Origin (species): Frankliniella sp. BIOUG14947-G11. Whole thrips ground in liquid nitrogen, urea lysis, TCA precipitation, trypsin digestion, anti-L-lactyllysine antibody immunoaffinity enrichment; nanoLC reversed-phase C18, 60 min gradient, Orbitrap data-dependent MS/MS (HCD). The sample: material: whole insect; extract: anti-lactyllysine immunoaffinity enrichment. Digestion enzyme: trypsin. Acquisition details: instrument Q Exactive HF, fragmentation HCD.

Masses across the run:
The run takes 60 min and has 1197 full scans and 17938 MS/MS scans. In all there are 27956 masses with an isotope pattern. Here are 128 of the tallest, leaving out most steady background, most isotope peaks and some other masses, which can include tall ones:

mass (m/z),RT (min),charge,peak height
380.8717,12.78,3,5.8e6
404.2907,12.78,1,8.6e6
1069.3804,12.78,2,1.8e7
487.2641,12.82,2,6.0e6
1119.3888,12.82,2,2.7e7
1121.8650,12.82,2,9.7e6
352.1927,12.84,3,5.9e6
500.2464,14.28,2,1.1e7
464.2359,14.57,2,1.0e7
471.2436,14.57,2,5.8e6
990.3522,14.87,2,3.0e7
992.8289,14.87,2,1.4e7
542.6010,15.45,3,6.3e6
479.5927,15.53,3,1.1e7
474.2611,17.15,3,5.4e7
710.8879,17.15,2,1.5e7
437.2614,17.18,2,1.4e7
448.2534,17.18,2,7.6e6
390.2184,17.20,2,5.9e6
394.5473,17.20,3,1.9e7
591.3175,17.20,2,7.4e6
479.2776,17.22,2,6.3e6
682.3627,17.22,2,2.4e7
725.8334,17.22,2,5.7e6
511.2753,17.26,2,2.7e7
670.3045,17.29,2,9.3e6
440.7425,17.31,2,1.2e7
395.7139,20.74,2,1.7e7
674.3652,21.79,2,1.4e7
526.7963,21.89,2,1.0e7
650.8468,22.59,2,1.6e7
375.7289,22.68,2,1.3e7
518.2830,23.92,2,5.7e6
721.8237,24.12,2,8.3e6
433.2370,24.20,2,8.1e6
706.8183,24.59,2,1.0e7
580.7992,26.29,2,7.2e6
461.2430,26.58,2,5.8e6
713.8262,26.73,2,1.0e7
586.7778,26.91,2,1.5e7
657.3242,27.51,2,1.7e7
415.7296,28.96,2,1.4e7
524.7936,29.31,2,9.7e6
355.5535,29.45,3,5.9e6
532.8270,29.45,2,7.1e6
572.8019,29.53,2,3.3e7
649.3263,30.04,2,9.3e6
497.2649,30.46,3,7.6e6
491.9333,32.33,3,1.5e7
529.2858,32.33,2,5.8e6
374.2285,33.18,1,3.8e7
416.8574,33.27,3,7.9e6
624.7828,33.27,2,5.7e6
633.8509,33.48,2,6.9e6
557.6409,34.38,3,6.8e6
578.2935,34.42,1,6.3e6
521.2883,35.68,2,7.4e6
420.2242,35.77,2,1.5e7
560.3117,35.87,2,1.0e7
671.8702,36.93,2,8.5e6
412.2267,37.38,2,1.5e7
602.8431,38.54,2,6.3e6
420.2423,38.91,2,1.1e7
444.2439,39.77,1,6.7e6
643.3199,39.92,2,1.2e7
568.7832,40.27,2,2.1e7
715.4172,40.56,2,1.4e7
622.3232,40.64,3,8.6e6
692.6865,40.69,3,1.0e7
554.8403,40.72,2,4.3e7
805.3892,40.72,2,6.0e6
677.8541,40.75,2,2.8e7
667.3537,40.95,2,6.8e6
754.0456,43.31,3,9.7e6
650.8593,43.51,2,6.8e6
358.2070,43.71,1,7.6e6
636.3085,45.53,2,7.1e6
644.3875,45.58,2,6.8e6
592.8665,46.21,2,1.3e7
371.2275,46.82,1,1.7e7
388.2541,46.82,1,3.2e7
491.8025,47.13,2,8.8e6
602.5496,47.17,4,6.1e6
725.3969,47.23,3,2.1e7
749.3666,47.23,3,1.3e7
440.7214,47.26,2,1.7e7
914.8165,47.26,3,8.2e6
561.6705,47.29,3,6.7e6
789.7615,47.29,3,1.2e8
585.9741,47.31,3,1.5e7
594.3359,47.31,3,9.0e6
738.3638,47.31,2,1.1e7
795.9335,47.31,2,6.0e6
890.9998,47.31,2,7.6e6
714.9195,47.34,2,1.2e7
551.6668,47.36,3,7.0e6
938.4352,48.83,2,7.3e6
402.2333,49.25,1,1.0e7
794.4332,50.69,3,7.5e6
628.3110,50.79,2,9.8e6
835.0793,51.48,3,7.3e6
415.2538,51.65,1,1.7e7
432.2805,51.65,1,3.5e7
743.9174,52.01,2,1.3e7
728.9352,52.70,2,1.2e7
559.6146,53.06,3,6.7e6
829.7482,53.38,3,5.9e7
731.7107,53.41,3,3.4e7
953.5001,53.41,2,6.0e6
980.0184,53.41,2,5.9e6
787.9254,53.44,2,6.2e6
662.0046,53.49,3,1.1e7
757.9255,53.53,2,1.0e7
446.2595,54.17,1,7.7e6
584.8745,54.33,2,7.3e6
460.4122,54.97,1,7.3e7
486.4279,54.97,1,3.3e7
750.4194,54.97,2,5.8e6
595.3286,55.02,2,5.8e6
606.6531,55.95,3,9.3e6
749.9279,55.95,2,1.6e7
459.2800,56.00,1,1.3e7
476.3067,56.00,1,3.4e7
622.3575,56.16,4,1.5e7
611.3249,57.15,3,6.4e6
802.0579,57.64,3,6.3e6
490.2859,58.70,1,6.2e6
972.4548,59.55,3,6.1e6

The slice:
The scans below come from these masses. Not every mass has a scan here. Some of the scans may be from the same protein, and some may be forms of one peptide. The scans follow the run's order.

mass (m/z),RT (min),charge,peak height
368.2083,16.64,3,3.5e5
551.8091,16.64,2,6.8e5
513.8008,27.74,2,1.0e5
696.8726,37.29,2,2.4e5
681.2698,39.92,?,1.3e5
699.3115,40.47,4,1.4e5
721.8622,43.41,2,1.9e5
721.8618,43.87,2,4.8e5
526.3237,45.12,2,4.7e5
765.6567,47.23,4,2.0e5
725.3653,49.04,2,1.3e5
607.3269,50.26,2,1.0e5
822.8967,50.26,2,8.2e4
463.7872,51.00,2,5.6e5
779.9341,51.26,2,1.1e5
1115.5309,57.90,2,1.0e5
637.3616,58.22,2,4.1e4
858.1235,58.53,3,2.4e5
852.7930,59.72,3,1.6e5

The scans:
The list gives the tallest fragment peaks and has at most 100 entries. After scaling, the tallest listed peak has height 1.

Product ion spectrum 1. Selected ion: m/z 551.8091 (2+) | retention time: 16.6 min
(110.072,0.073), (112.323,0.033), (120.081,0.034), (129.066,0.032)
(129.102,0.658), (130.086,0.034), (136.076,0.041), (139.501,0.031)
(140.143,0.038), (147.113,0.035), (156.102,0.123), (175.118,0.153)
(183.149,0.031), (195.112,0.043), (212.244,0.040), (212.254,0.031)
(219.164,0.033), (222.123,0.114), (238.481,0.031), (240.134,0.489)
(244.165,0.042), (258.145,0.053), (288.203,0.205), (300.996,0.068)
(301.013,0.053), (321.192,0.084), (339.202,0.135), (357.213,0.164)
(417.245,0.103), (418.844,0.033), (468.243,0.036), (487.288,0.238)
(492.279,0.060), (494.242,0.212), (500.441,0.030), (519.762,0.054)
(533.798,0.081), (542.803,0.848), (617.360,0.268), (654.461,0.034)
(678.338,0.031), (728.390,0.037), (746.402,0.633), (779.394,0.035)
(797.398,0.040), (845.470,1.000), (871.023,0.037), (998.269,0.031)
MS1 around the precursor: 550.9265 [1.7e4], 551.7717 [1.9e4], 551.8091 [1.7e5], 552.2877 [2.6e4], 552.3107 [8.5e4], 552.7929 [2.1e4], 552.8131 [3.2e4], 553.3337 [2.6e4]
Hits:
  EKVEK(lac)ELR - 90%
Protein: 14-3-3 protein zeta (KUF71_009094, A0AAE1I3W6, Frankliniella fusca)
Peaks accounted for:
- 175.118: y1
- 288.203: y2
- 417.245: y3
- 617.360: y4
- 746.402: y5
- 845.470: y6
- 487.288: y7 2+
- 258.145: b2
- 357.213: b3
- 728.390: y5-H2O
- 240.134: b2-H2O
- 339.202: b3-H2O
- 468.243: b4-H2O
- 797.398: b6-H2O
- 542.803: p-H2O 2+

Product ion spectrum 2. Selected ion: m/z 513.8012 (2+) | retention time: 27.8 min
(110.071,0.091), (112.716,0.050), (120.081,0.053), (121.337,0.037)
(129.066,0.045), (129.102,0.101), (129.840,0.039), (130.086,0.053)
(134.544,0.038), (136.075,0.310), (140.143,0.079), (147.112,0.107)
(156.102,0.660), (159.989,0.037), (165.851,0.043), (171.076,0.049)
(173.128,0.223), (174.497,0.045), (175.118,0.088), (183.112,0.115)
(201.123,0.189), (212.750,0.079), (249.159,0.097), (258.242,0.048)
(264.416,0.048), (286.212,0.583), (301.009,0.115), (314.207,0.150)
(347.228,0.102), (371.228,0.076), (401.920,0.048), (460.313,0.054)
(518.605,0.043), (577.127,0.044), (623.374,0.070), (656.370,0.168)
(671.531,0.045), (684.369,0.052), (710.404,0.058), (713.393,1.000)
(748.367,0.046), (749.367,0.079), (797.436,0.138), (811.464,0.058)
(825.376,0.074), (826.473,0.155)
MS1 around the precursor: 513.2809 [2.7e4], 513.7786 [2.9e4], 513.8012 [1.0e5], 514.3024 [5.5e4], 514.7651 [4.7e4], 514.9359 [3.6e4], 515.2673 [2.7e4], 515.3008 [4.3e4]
Hits:
  K(lac)LGPTSPVR - 90%
Protein: Vesicle-trafficking protein SEC22b-B (LOC113205621, A0A6J1SCT3, Frankliniella occidentalis)
Peaks accounted for:
- 175.118: y1
- 713.393: y7
- 826.473: y8
- 314.207: b2
- 371.228: b3
- 173.128: a1
- 286.212: a2

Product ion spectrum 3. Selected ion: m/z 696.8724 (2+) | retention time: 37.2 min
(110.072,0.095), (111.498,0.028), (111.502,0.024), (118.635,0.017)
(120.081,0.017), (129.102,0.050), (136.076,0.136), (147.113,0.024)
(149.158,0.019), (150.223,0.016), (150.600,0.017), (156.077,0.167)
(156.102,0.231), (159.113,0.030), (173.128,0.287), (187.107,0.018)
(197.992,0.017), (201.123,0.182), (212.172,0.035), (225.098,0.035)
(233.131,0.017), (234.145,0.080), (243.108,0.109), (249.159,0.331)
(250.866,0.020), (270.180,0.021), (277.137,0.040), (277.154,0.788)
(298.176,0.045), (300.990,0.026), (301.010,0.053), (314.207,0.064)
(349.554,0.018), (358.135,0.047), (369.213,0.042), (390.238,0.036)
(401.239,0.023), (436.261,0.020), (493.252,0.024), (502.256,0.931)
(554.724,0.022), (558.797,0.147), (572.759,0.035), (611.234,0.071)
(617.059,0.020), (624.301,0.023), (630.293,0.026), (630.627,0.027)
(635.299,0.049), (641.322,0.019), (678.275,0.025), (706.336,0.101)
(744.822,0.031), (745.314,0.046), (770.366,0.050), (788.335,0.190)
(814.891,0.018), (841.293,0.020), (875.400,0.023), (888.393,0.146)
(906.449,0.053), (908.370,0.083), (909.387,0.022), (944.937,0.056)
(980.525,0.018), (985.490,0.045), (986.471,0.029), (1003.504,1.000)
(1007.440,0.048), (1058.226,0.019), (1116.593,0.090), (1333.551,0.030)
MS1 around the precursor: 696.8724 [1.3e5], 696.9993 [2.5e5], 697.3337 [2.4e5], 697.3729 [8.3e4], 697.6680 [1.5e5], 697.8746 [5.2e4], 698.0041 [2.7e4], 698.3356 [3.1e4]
Hits:
  YLIPK(lac)ASNAESK - 90%
Protein: 14-3-3 protein zeta (KUF71_009094, A0AAE1I3W6, Frankliniella fusca)
Peaks accounted for:
- 147.113: y1
- 234.145: y2
- 635.299: y6
- 706.336: y7
- 906.449: y8
- 1003.504: y9
- 502.256: y9 2+
- 1116.593: y10
- 558.797: y10 2+
- 277.154: b2
- 390.238: b3
- 129.102: y1-H2O
- 985.490: y9-H2O
- 986.471: y9-NH3
- 493.252: y9-H2O 2+
- 249.159: a2
- 270.180: internal-PK(lac)-CO
- 298.176: internal-PK(lac)
- 369.213: internal-PK(lac)A
- 641.322: internal-PK(lac)ASNA
- 136.076: Y immonium

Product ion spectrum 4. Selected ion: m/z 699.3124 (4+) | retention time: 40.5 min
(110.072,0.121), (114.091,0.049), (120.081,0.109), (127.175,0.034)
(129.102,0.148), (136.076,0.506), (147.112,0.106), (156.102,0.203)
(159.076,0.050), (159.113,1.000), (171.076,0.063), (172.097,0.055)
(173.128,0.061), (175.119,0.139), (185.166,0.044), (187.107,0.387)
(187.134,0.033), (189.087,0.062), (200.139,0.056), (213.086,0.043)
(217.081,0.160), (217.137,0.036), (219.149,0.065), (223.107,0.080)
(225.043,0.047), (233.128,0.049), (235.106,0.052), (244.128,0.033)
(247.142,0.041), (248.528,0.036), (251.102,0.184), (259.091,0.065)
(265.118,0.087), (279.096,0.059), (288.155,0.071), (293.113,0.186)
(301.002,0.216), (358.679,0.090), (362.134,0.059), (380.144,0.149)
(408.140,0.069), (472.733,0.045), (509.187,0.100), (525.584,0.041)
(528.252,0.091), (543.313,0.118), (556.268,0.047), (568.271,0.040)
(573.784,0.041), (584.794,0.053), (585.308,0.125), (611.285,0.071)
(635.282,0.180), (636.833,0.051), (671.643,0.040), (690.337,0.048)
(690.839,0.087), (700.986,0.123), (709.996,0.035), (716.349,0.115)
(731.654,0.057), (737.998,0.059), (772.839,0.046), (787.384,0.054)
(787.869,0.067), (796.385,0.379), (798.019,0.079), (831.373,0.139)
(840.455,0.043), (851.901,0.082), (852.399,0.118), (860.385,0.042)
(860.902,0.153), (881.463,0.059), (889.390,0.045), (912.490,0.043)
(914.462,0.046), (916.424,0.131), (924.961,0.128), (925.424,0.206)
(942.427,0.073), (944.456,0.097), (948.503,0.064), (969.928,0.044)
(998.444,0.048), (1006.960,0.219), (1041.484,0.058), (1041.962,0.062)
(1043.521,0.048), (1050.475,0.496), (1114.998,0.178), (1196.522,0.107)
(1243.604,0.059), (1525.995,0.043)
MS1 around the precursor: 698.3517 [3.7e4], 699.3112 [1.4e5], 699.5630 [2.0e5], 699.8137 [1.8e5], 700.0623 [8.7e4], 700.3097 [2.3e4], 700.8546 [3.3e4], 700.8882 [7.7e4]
Hits:
  SVTDYESYEEPNHAEVIDM(ox)GK(lac)HR - 80%
  SVTDYESYEEPNHAEVIDMGK(lac)H(ox)R - 5%
These differ only in where the modification sits.
Protein: Purine nucleoside phosphorylase (LOC113207649, A0A9C6U2A8, Frankliniella occidentalis)
Peaks accounted for, taking the likeliest candidate:
- 175.119: y1
- 716.349: y5
- 358.679: y5 2+
- 831.373: y6
- 944.456: y7
- 472.733: y7 2+
- 1043.521: y8
- 1243.604: y10
- 690.839: y11 2+
- 796.385: y13 2+
- 860.902: y14 2+
- 925.424: y15 2+
- 1006.960: y16 2+
- 671.643: y16 3+
- 1050.475: y17 2+
- 1114.998: y18 2+
- 1196.522: y19 2+
- 798.019: y19 3+
- 187.107: b2
- 288.155: b3
- 787.384: y13-H2O 2+
- 787.869: y13-NH3 2+
- 851.901: y14-H2O 2+
- 852.399: y14-NH3 2+
- 916.424: y15-H2O 2+
- 998.444: y16-NH3 2+
- 1041.962: y17-NH3 2+
- 159.113: a2
- 189.087: internal-TD-CO
- 217.081: internal-TD
- 223.107: internal-SY-CO
- 251.102: internal-SY
- 259.091: internal-EE
- 265.118: internal-YE-CO
- 279.096: internal-DY
- 293.113: internal-YE
- 362.134: internal-TDY-H2O
- 380.144: internal-TDY
- 408.140: internal-DYE
- 509.187: internal-TDYE
- 110.072: H immonium
- 136.076: Y immonium

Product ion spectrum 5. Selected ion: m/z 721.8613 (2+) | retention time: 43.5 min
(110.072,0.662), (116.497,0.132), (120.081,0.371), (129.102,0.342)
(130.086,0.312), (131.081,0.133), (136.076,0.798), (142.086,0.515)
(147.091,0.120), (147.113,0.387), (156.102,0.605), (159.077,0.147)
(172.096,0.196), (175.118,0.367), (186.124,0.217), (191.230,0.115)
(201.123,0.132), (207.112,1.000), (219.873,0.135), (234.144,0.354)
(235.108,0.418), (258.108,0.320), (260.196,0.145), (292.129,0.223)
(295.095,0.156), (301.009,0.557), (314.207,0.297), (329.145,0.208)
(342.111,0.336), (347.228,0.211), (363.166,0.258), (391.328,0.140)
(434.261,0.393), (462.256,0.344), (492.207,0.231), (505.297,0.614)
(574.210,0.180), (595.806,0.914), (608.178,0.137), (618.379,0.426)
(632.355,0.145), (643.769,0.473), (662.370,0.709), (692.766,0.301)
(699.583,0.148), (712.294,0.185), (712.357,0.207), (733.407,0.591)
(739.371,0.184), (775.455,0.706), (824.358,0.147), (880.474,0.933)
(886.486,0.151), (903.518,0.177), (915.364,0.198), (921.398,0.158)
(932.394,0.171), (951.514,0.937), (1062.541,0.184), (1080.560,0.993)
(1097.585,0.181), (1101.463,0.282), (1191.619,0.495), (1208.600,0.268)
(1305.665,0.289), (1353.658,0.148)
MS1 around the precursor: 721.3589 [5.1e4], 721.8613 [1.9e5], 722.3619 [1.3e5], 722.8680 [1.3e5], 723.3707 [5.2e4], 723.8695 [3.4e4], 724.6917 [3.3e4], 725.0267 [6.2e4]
Hits:
  AYQEAFDIAK(lac)SK - 90%
Protein: 14-3-3 protein zeta (KUF71_009094, A0AAE1I3W6, Frankliniella fusca)
Peaks accounted for:
- 147.113: y1
- 234.144: y2
- 434.261: y3
- 505.297: y4
- 618.379: y5
- 733.407: y6
- 880.474: y7
- 951.514: y8
- 1080.560: y9
- 235.108: b2
- 363.166: b3
- 492.207: b4
- 129.102: y1-H2O
- 130.086: y1-NH3
- 1062.541: y9-H2O
- 595.806: y10-H2O 2+
- 1353.658: y11-H2O
- 921.398: b8-NH3
- 207.112: a2
- 258.108: internal-QE
- 292.129: internal-YQ
- 329.145: internal-QEA
- 120.081: F immonium
- 136.076: Y immonium

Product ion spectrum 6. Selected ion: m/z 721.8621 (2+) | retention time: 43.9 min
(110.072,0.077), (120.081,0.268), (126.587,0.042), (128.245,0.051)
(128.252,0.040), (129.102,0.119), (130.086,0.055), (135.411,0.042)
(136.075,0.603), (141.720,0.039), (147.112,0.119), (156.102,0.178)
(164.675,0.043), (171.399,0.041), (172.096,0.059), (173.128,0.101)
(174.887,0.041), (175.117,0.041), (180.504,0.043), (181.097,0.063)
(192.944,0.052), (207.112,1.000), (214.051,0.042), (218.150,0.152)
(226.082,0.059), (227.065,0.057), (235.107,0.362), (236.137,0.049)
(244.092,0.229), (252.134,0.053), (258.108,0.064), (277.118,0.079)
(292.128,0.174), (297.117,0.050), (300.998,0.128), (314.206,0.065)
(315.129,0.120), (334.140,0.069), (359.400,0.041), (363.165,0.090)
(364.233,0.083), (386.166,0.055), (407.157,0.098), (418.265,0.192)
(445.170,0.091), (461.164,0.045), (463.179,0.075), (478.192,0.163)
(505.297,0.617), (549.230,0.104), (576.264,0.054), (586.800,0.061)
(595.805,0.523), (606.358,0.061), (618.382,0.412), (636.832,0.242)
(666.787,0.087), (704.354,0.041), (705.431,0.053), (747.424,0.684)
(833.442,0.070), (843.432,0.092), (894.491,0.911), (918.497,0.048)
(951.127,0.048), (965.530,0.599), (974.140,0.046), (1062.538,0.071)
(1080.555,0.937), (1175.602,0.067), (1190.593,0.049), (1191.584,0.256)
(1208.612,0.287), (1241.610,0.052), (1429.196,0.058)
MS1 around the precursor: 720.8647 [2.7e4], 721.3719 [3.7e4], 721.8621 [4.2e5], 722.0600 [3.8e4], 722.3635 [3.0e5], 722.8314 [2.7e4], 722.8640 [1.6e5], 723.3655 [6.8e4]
Hits:
  AYQDAFEISK(lac)AK - 90%
Protein: 14-3-3 protein zeta (KUF71_009094, A0AAE1I3W6, Frankliniella fusca)
Peaks accounted for:
- 147.112: y1
- 218.150: y2
- 418.265: y3
- 505.297: y4
- 618.382: y5
- 747.424: y6
- 894.491: y7
- 965.530: y8
- 1080.555: y9
- 1208.612: y10
- 235.107: b2
- 363.165: b3
- 478.192: b4
- 549.230: b5
- 129.102: y1-H2O
- 130.086: y1-NH3
- 1062.538: y9-H2O
- 1190.593: y10-H2O
- 1191.584: y10-NH3
- 595.805: y10-H2O 2+
- 461.164: b4-NH3
- 207.112: a2
- 244.092: internal-QD
- 277.118: internal-FE
- 292.128: internal-YQ
- 315.129: internal-QDA
- 334.140: internal-DAF
- 407.157: internal-YQD
- 463.179: internal-DAFE
- 120.081: F immonium
- 136.075: Y immonium

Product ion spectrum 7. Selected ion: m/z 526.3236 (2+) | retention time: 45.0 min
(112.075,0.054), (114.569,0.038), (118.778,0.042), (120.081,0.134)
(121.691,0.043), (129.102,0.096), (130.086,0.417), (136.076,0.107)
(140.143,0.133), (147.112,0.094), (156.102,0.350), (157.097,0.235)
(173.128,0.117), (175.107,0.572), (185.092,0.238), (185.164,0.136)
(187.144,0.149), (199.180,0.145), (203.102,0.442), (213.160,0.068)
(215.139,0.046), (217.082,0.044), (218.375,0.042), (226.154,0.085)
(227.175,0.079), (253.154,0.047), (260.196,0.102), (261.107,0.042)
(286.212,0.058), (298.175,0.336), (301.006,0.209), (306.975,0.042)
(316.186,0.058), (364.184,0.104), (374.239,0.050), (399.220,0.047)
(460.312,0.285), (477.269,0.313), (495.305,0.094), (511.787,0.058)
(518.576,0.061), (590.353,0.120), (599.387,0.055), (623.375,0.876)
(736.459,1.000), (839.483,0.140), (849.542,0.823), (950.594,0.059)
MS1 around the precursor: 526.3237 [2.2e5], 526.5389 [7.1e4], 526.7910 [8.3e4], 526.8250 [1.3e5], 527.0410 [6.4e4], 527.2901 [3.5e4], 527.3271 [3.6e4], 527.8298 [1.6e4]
Hits:
  TTILYK(lac)LK - 90%
Protein: ADP-ribosylation factor (LOC113208930, A0A6J1SRK2, Frankliniella occidentalis)
Peaks accounted for:
- 147.112: y1
- 260.196: y2
- 460.312: y3
- 623.375: y4
- 736.459: y5
- 849.542: y6
- 950.594: y7
- 203.102: b2
- 316.186: b3
- 129.102: y1-H2O
- 130.086: y1-NH3
- 185.092: b2-H2O
- 298.175: b3-H2O
- 175.107: a2
- 187.144: internal-TI-CO
- 199.180: internal-IL-CO
- 215.139: internal-TI
- 227.175: internal-IL
- 364.184: internal-YK(lac)
- 477.269: internal-LYK(lac)
- 590.353: internal-ILYK(lac)
- 136.076: Y immonium

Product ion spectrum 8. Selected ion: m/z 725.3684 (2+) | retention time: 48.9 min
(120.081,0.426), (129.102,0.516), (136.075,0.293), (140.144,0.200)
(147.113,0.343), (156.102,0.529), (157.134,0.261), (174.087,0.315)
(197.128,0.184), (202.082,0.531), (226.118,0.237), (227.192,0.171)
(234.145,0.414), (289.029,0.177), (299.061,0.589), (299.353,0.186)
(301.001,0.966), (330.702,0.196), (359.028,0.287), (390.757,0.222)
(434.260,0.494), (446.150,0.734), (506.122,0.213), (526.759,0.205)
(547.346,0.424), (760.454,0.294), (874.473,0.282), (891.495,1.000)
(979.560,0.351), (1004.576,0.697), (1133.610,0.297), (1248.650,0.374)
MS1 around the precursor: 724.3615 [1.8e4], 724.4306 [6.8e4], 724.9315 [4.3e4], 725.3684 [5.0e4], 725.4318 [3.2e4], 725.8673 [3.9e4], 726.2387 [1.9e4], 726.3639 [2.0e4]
Hits:
  NSDEIMNVIK(lac)SK - 90%
Protein: NADH dehydrogenase [ubiquinone] flavoprotein 2, mitochondrial (LOC113215390, A0A6J1TDG2, Frankliniella occidentalis)
Peaks accounted for:
- 147.113: y1
- 234.145: y2
- 434.260: y3
- 547.346: y4
- 760.454: y6
- 891.495: y7
- 1004.576: y8
- 1133.610: y9
- 1248.650: y10
- 202.082: b2
- 446.150: b4
- 129.102: y1-H2O
- 874.473: y7-NH3
- 174.087: a2

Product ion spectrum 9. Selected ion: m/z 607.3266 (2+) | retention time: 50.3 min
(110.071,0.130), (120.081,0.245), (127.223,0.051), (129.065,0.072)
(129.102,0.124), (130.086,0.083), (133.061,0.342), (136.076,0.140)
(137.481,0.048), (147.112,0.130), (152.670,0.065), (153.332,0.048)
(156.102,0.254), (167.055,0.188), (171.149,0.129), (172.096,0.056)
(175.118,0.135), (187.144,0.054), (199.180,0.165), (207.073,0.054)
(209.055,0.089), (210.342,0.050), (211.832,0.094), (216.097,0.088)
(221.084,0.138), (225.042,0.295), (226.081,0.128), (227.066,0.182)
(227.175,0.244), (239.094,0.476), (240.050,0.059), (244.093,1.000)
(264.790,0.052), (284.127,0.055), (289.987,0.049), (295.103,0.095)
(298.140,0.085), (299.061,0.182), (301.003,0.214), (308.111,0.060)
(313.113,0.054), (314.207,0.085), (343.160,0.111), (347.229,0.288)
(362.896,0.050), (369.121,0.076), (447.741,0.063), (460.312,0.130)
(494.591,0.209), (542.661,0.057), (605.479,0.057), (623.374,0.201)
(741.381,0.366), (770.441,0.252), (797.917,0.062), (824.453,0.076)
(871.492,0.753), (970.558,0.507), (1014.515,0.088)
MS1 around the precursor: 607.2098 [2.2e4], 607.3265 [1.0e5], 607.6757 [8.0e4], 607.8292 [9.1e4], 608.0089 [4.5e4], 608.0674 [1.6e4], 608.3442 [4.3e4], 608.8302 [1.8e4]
Hits:
  DQVTFYLK(lac)K - 90%
Protein: glutathione transferase (LOC113203382, A0A6J1S3R3, Frankliniella occidentalis)
Peaks accounted for:
- 147.112: y1
- 347.229: y2
- 460.312: y3
- 623.374: y4
- 770.441: y5
- 871.492: y6
- 970.558: y7
- 244.093: b2
- 343.160: b3
- 129.102: y1-H2O
- 130.086: y1-NH3
- 226.081: b2-H2O
- 227.066: b2-NH3
- 216.097: a2
- 314.207: internal-LK(lac)
- 120.081: F immonium
- 136.076: Y immonium

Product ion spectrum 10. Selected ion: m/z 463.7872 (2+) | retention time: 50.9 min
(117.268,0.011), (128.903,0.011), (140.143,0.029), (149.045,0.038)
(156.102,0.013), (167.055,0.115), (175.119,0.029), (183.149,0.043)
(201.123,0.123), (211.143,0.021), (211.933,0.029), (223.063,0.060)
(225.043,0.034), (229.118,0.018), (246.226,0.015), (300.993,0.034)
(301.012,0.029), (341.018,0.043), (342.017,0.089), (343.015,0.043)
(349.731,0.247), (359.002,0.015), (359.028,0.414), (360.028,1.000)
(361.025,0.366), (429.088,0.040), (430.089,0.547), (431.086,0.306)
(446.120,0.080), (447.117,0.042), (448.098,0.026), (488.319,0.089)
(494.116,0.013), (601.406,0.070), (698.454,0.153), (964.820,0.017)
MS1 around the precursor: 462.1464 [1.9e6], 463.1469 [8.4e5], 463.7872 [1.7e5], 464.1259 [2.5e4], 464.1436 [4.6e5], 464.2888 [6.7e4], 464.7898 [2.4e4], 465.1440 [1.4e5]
Hits:
  DLPILK(lac)R - 90%
Protein: ATP-dependent DNA helicase PIF3 (KUF71_010863, A0AAE1LJ70, Frankliniella fusca)
Peaks accounted for:
- 175.119: y1
- 488.319: y3
- 601.406: y4
- 698.454: y5
- 349.731: y5 2+
- 229.118: b2
- 201.123: a2

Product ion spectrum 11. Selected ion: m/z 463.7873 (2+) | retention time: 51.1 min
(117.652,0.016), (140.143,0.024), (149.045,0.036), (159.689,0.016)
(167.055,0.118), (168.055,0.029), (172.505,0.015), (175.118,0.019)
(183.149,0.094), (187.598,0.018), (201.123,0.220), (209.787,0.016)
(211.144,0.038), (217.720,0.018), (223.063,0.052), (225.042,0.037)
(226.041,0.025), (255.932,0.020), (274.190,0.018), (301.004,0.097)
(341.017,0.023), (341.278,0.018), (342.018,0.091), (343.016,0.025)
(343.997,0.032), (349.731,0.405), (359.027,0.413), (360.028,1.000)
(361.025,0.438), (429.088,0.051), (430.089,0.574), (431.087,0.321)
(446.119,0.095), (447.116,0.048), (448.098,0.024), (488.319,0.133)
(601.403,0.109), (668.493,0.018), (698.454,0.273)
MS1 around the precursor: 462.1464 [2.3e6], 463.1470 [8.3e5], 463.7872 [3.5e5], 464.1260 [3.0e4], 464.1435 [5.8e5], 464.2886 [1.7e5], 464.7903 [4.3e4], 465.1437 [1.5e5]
Same precursor as scan 10 and at about the same time. Recurring here: that scan's y1, y3, y4, y5 and y5 2+.
Hits:
  DLPILK(lac)R - 90%
Protein: ATP-dependent DNA helicase PIF3 (KUF71_010863, A0AAE1LJ70, Frankliniella fusca)
Peaks accounted for:
- 175.118: y1
- 488.319: y3
- 601.403: y4
- 698.454: y5
- 349.731: y5 2+
- 201.123: a2

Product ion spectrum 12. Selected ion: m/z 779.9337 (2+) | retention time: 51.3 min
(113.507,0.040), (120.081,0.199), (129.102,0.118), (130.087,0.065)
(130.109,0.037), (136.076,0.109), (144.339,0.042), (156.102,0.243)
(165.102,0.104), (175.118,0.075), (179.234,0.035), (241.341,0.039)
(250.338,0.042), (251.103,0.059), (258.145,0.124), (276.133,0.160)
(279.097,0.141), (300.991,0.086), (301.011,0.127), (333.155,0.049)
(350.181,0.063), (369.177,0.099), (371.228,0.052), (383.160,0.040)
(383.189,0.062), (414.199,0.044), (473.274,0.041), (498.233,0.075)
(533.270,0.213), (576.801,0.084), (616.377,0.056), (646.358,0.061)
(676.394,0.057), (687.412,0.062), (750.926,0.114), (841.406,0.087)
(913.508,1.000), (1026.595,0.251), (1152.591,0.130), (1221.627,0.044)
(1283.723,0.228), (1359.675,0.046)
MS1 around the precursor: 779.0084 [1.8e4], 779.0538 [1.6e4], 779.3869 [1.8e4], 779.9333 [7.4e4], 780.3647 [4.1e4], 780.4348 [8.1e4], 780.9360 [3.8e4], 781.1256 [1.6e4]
Hits:
  FQGK(lac)IPEAAISAVR - 90%
Protein: Dual specificity protein phosphatase 23-like (LOC113209928, A0A9C6XCH1, Frankliniella occidentalis)
Peaks accounted for:
- 175.118: y1
- 616.377: y6
- 687.412: y7
- 913.508: y9
- 1026.595: y10
- 1283.723: y12
- 276.133: b2
- 333.155: b3
- 533.270: b4
- 646.358: b5
- 258.145: internal-GK(lac)
- 369.177: internal-PEAA
- 371.228: internal-GK(lac)I
- 120.081: F immonium

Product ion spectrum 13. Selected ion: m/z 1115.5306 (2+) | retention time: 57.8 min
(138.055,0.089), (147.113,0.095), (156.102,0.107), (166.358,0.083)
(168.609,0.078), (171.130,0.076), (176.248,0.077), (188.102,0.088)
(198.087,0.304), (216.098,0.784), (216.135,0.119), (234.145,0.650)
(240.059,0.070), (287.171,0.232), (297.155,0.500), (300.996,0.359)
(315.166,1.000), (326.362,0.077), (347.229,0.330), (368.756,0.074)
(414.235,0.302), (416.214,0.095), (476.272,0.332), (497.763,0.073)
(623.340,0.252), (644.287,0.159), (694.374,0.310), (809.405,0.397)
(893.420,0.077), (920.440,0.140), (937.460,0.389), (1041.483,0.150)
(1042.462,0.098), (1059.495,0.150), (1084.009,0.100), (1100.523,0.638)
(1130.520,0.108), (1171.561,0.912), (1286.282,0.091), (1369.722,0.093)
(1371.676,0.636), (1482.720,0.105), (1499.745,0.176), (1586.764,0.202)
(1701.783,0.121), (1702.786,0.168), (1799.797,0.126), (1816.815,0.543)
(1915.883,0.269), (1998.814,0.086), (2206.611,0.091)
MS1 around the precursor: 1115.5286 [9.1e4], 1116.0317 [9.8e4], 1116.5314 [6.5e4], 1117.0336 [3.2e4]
Hits:
  NTVVDDSQK(lac)AYQDAFEISK - 90%
Protein: 14-3-3 protein zeta (KUF71_009094, A0AAE1I3W6, Frankliniella fusca)
Peaks accounted for:
- 147.113: y1
- 234.145: y2
- 347.229: y3
- 476.272: y4
- 623.340: y5
- 694.374: y6
- 809.405: y7
- 937.460: y8
- 1100.523: y9
- 1171.561: y10
- 1371.676: y11
- 1499.745: y12
- 1586.764: y13
- 1701.783: y14
- 1816.815: y15
- 1915.883: y16
- 216.098: b2
- 315.166: b3
- 414.235: b4
- 644.287: b6
- 1059.495: b9
- 1130.520: b10
- 1042.462: b18 2+
- 216.135: y2-H2O
- 920.440: y8-NH3
- 1482.720: y12-NH3
- 1799.797: y15-NH3
- 198.087: b2-H2O
- 297.155: b3-H2O
- 1041.483: b9-H2O
- 188.102: a2
- 287.171: a3
- 416.214: internal-SQK(lac)
- 1702.786: y14 M+1

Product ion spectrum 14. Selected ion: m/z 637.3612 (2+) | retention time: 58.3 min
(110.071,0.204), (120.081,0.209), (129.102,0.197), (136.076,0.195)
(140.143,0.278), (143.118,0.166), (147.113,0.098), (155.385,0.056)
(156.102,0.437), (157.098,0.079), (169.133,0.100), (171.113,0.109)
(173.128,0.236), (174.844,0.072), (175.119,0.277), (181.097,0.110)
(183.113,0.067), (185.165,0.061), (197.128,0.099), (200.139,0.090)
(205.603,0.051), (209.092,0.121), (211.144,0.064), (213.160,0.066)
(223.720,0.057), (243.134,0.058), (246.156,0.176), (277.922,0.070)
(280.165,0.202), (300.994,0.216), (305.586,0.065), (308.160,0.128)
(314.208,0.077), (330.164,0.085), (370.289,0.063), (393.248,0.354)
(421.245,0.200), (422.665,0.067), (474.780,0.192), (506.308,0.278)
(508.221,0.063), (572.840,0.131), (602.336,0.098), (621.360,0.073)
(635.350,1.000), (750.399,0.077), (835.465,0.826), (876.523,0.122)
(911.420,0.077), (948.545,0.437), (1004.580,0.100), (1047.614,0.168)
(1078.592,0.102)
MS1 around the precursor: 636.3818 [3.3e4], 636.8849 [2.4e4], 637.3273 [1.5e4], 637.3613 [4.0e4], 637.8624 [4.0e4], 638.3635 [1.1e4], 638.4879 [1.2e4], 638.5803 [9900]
Hits:
  EPVLK(lac)EFIAR - 90%
Protein: Purine nucleoside phosphorylase (LOC113207649, A0A9C6U2A8, Frankliniella occidentalis)
Peaks accounted for:
- 175.119: y1
- 246.156: y2
- 506.308: y4
- 635.350: y5
- 835.465: y6
- 948.545: y7
- 474.780: y7 2+
- 1047.614: y8
- 572.840: y9 2+
- 209.092: b2-H2O
- 308.160: b3-H2O
- 421.245: b4-H2O
- 621.360: b5-H2O
- 750.399: b6-H2O
- 169.133: internal-PV-CO
- 185.165: internal-VL-CO
- 197.128: internal-PV
- 213.160: internal-VL
- 314.208: internal-LK(lac)
- 330.164: internal-K(lac)E
- 120.081: F immonium

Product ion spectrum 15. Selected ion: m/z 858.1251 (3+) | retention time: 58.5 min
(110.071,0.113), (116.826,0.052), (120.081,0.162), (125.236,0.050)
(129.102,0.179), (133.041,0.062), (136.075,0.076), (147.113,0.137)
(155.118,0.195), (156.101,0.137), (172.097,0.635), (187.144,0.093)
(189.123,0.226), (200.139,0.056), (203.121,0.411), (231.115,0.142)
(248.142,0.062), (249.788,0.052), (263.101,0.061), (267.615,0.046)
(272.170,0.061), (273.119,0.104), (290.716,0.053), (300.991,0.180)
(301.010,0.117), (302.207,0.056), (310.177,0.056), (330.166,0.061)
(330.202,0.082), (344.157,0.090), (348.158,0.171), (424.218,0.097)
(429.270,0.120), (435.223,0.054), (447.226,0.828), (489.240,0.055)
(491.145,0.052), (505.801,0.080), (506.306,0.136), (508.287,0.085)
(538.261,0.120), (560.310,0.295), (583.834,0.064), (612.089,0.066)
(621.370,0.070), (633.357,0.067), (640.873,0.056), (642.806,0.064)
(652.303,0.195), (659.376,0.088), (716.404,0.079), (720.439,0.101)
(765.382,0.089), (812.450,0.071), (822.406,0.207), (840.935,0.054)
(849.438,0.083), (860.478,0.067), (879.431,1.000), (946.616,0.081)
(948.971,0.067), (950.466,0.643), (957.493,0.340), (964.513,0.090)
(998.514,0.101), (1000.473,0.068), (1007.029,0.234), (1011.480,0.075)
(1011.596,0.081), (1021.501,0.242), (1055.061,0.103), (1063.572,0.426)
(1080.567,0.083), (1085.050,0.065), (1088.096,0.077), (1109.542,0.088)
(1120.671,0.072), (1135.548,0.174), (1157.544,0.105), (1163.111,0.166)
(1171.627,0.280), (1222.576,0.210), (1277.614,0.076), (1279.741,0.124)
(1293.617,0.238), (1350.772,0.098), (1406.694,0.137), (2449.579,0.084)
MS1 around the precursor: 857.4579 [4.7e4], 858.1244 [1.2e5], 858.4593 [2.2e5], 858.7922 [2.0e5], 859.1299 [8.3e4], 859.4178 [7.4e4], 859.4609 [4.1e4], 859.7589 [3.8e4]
Hits:
  VM(ox)K(lac)LVGVTHLLASNAAGGLNNNYK - 90%
Protein: Purine nucleoside phosphorylase (LOC113207649, A0A9C6U2A8, Frankliniella occidentalis)
Peaks accounted for:
- 147.113: y1
- 310.177: y2
- 424.218: y3
- 538.261: y4
- 652.303: y5
- 765.382: y6
- 822.406: y7
- 879.431: y8
- 950.466: y9
- 1021.501: y10
- 1135.548: y11
- 1222.576: y12
- 1293.617: y13
- 1406.694: y14
- 957.493: y19 2+
- 1007.029: y20 2+
- 1063.572: y21 2+
- 447.226: b3
- 560.310: b4
- 659.376: b5
- 716.404: b6
- 583.834: b10 2+
- 1279.741: b11
- 1350.772: b12
- 129.102: y1-H2O
- 948.971: y19-NH3 2+
- 998.514: y20-NH3 2+
- 1055.061: y21-NH3 2+
- 273.119: internal-ASN
- 344.157: internal-ASNA
- 348.158: internal-M(ox)K(lac)
- 110.071: H immonium
- 136.075: Y immonium

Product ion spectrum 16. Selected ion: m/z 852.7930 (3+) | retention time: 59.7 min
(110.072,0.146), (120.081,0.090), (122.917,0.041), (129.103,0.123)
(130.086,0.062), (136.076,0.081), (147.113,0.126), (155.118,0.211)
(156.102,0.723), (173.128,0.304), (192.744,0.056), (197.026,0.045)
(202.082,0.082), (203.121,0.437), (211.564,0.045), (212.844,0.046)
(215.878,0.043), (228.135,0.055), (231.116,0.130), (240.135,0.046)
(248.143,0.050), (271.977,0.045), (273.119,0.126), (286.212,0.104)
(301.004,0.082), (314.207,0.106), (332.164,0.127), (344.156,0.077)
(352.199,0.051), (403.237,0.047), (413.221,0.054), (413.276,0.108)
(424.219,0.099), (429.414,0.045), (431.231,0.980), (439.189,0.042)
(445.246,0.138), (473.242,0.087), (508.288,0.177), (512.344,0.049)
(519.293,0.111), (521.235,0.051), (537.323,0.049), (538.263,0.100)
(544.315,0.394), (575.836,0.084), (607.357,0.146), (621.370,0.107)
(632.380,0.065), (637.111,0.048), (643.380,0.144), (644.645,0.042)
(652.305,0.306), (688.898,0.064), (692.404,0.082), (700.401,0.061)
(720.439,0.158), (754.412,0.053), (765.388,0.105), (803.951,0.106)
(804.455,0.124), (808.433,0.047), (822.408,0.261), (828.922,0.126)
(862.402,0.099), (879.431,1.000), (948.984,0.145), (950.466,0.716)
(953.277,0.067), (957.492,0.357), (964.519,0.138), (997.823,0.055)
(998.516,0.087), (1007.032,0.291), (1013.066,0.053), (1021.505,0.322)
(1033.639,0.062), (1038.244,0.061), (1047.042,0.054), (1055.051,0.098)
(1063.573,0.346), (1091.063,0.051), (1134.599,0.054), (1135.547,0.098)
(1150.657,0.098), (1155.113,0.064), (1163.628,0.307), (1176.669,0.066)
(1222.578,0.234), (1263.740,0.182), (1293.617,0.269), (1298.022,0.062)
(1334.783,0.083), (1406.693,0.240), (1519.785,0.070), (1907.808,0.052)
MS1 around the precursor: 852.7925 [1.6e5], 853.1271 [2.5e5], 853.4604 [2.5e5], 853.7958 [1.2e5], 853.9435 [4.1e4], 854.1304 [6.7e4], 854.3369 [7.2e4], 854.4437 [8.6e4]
Against scan 15, this peptide measures about 16.00 Da lighter. Shared peaks include that scan's y10, y11, y12, y13, y14, y19 2+, y20 2+ and y21 2+. Moved by the same mass, divided by the ion's charge: that scan's b3 to 431.231, b4 to 544.315, b5 to 643.380, b6 to 700.401, b10 2+ to 575.836.
Hits:
  VMK(lac)LVGVTHLLASNAAGGLNNNYK - 90%
Protein: Purine nucleoside phosphorylase (LOC113207649, A0A9C6U2A8, Frankliniella occidentalis)
Peaks accounted for:
- 147.113: y1
- 424.219: y3
- 538.263: y4
- 652.305: y5
- 765.388: y6
- 822.408: y7
- 879.431: y8
- 950.466: y9
- 1021.505: y10
- 1135.547: y11
- 1222.578: y12
- 1293.617: y13
- 1406.693: y14
- 1519.785: y15
- 828.922: y16 2+
- 957.492: y19 2+
- 1007.032: y20 2+
- 1063.573: y21 2+
- 1163.628: y22 2+
- 231.116: b2
- 431.231: b3
- 544.315: b4
- 643.380: b5
- 700.401: b6
- 519.293: b9 2+
- 1150.657: b10
- 575.836: b10 2+
- 1263.740: b11
- 632.380: b11 2+
- 1334.783: b12
- 803.951: b15 2+
- 129.103: y1-H2O
- 130.086: y1-NH3
- 521.235: y4-NH3
- 862.402: y8-NH3
- 948.984: y19-NH3 2+
- 998.516: y20-NH3 2+
- 1055.051: y21-NH3 2+
- 1155.113: y22-NH3 2+
- 413.221: b3-H2O
- 203.121: a2
- 403.237: a3
- 202.082: internal-SN
- 228.135: internal-LN
- 273.119: internal-ASN
- 286.212: internal-K(lac)L-CO
- 314.207: internal-K(lac)L
- 332.164: internal-MK(lac)
- 344.156: internal-ASNA
- 352.199: internal-THL
- 413.276: internal-K(lac)LV
- 445.246: internal-MK(lac)L
- 110.072: H immonium
- 136.076: Y immonium
- 804.455: b15 2+ M+1

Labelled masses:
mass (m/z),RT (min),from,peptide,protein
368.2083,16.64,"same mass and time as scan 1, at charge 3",EKVEK(lac)ELR,14-3-3 protein zeta (A0AAE1I3W6)
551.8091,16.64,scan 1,EKVEK(lac)ELR,14-3-3 protein zeta (A0AAE1I3W6)
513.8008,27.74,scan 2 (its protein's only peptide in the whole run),K(lac)LGPTSPVR,Vesicle-trafficking protein SEC22b-B (A0A6J1SCT3) (rests on one peptide)
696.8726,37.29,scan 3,YLIPK(lac)ASNAESK,14-3-3 protein zeta (A0AAE1I3W6)
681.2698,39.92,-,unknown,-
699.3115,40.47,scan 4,SVTDYESYEEPNHAEVIDM(ox)GK(lac)HR (site uncertain),Purine nucleoside phosphorylase (A0A9C6U2A8)
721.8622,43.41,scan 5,AYQEAFDIAK(lac)SK,14-3-3 protein zeta (A0AAE1I3W6)
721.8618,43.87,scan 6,AYQDAFEISK(lac)AK,14-3-3 protein zeta (A0AAE1I3W6)
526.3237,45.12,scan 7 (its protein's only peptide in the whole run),TTILYK(lac)LK,ADP-ribosylation factor (A0A6J1SRK2) (rests on one peptide)
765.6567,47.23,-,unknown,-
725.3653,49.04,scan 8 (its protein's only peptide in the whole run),NSDEIMNVIK(lac)SK,"NADH dehydrogenase [ubiquinone] flavoprotein 2, mitochondrial (A0A6J1TDG2) (rests on one peptide)"
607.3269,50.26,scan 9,DQVTFYLK(lac)K,glutathione transferase (A0A6J1S3R3)
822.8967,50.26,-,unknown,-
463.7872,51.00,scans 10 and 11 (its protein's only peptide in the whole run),DLPILK(lac)R,ATP-dependent DNA helicase PIF3 (A0AAE1LJ70) (rests on one peptide)
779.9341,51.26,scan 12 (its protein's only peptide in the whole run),FQGK(lac)IPEAAISAVR,Dual specificity protein phosphatase 23-like (A0A9C6XCH1) (rests on one peptide)
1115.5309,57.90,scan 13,NTVVDDSQK(lac)AYQDAFEISK,14-3-3 protein zeta (A0AAE1I3W6)
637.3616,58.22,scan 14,EPVLK(lac)EFIAR,Purine nucleoside phosphorylase (A0A9C6U2A8)
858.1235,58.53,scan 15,VM(ox)K(lac)LVGVTHLLASNAAGGLNNNYK,Purine nucleoside phosphorylase (A0A9C6U2A8)
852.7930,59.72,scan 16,VMK(lac)LVGVTHLLASNAAGGLNNNYK,Purine nucleoside phosphorylase (A0A9C6U2A8)

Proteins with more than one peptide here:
- Scans 1, 3, 5, 6 and 13: 5 peptides of 14-3-3 protein zeta (KUF71_009094, A0AAE1I3W6, Frankliniella fusca). These scans cover residues 86-93, 106-117, 141-161 and 206-217 of its 303 residues.
- Scans 4, 14, 15 and 16: 3 peptides of Purine nucleoside phosphorylase (LOC113207649, A0A9C6U2A8, Frankliniella occidentalis). These scans cover residues 194-217 and 337-369 of its 382 residues.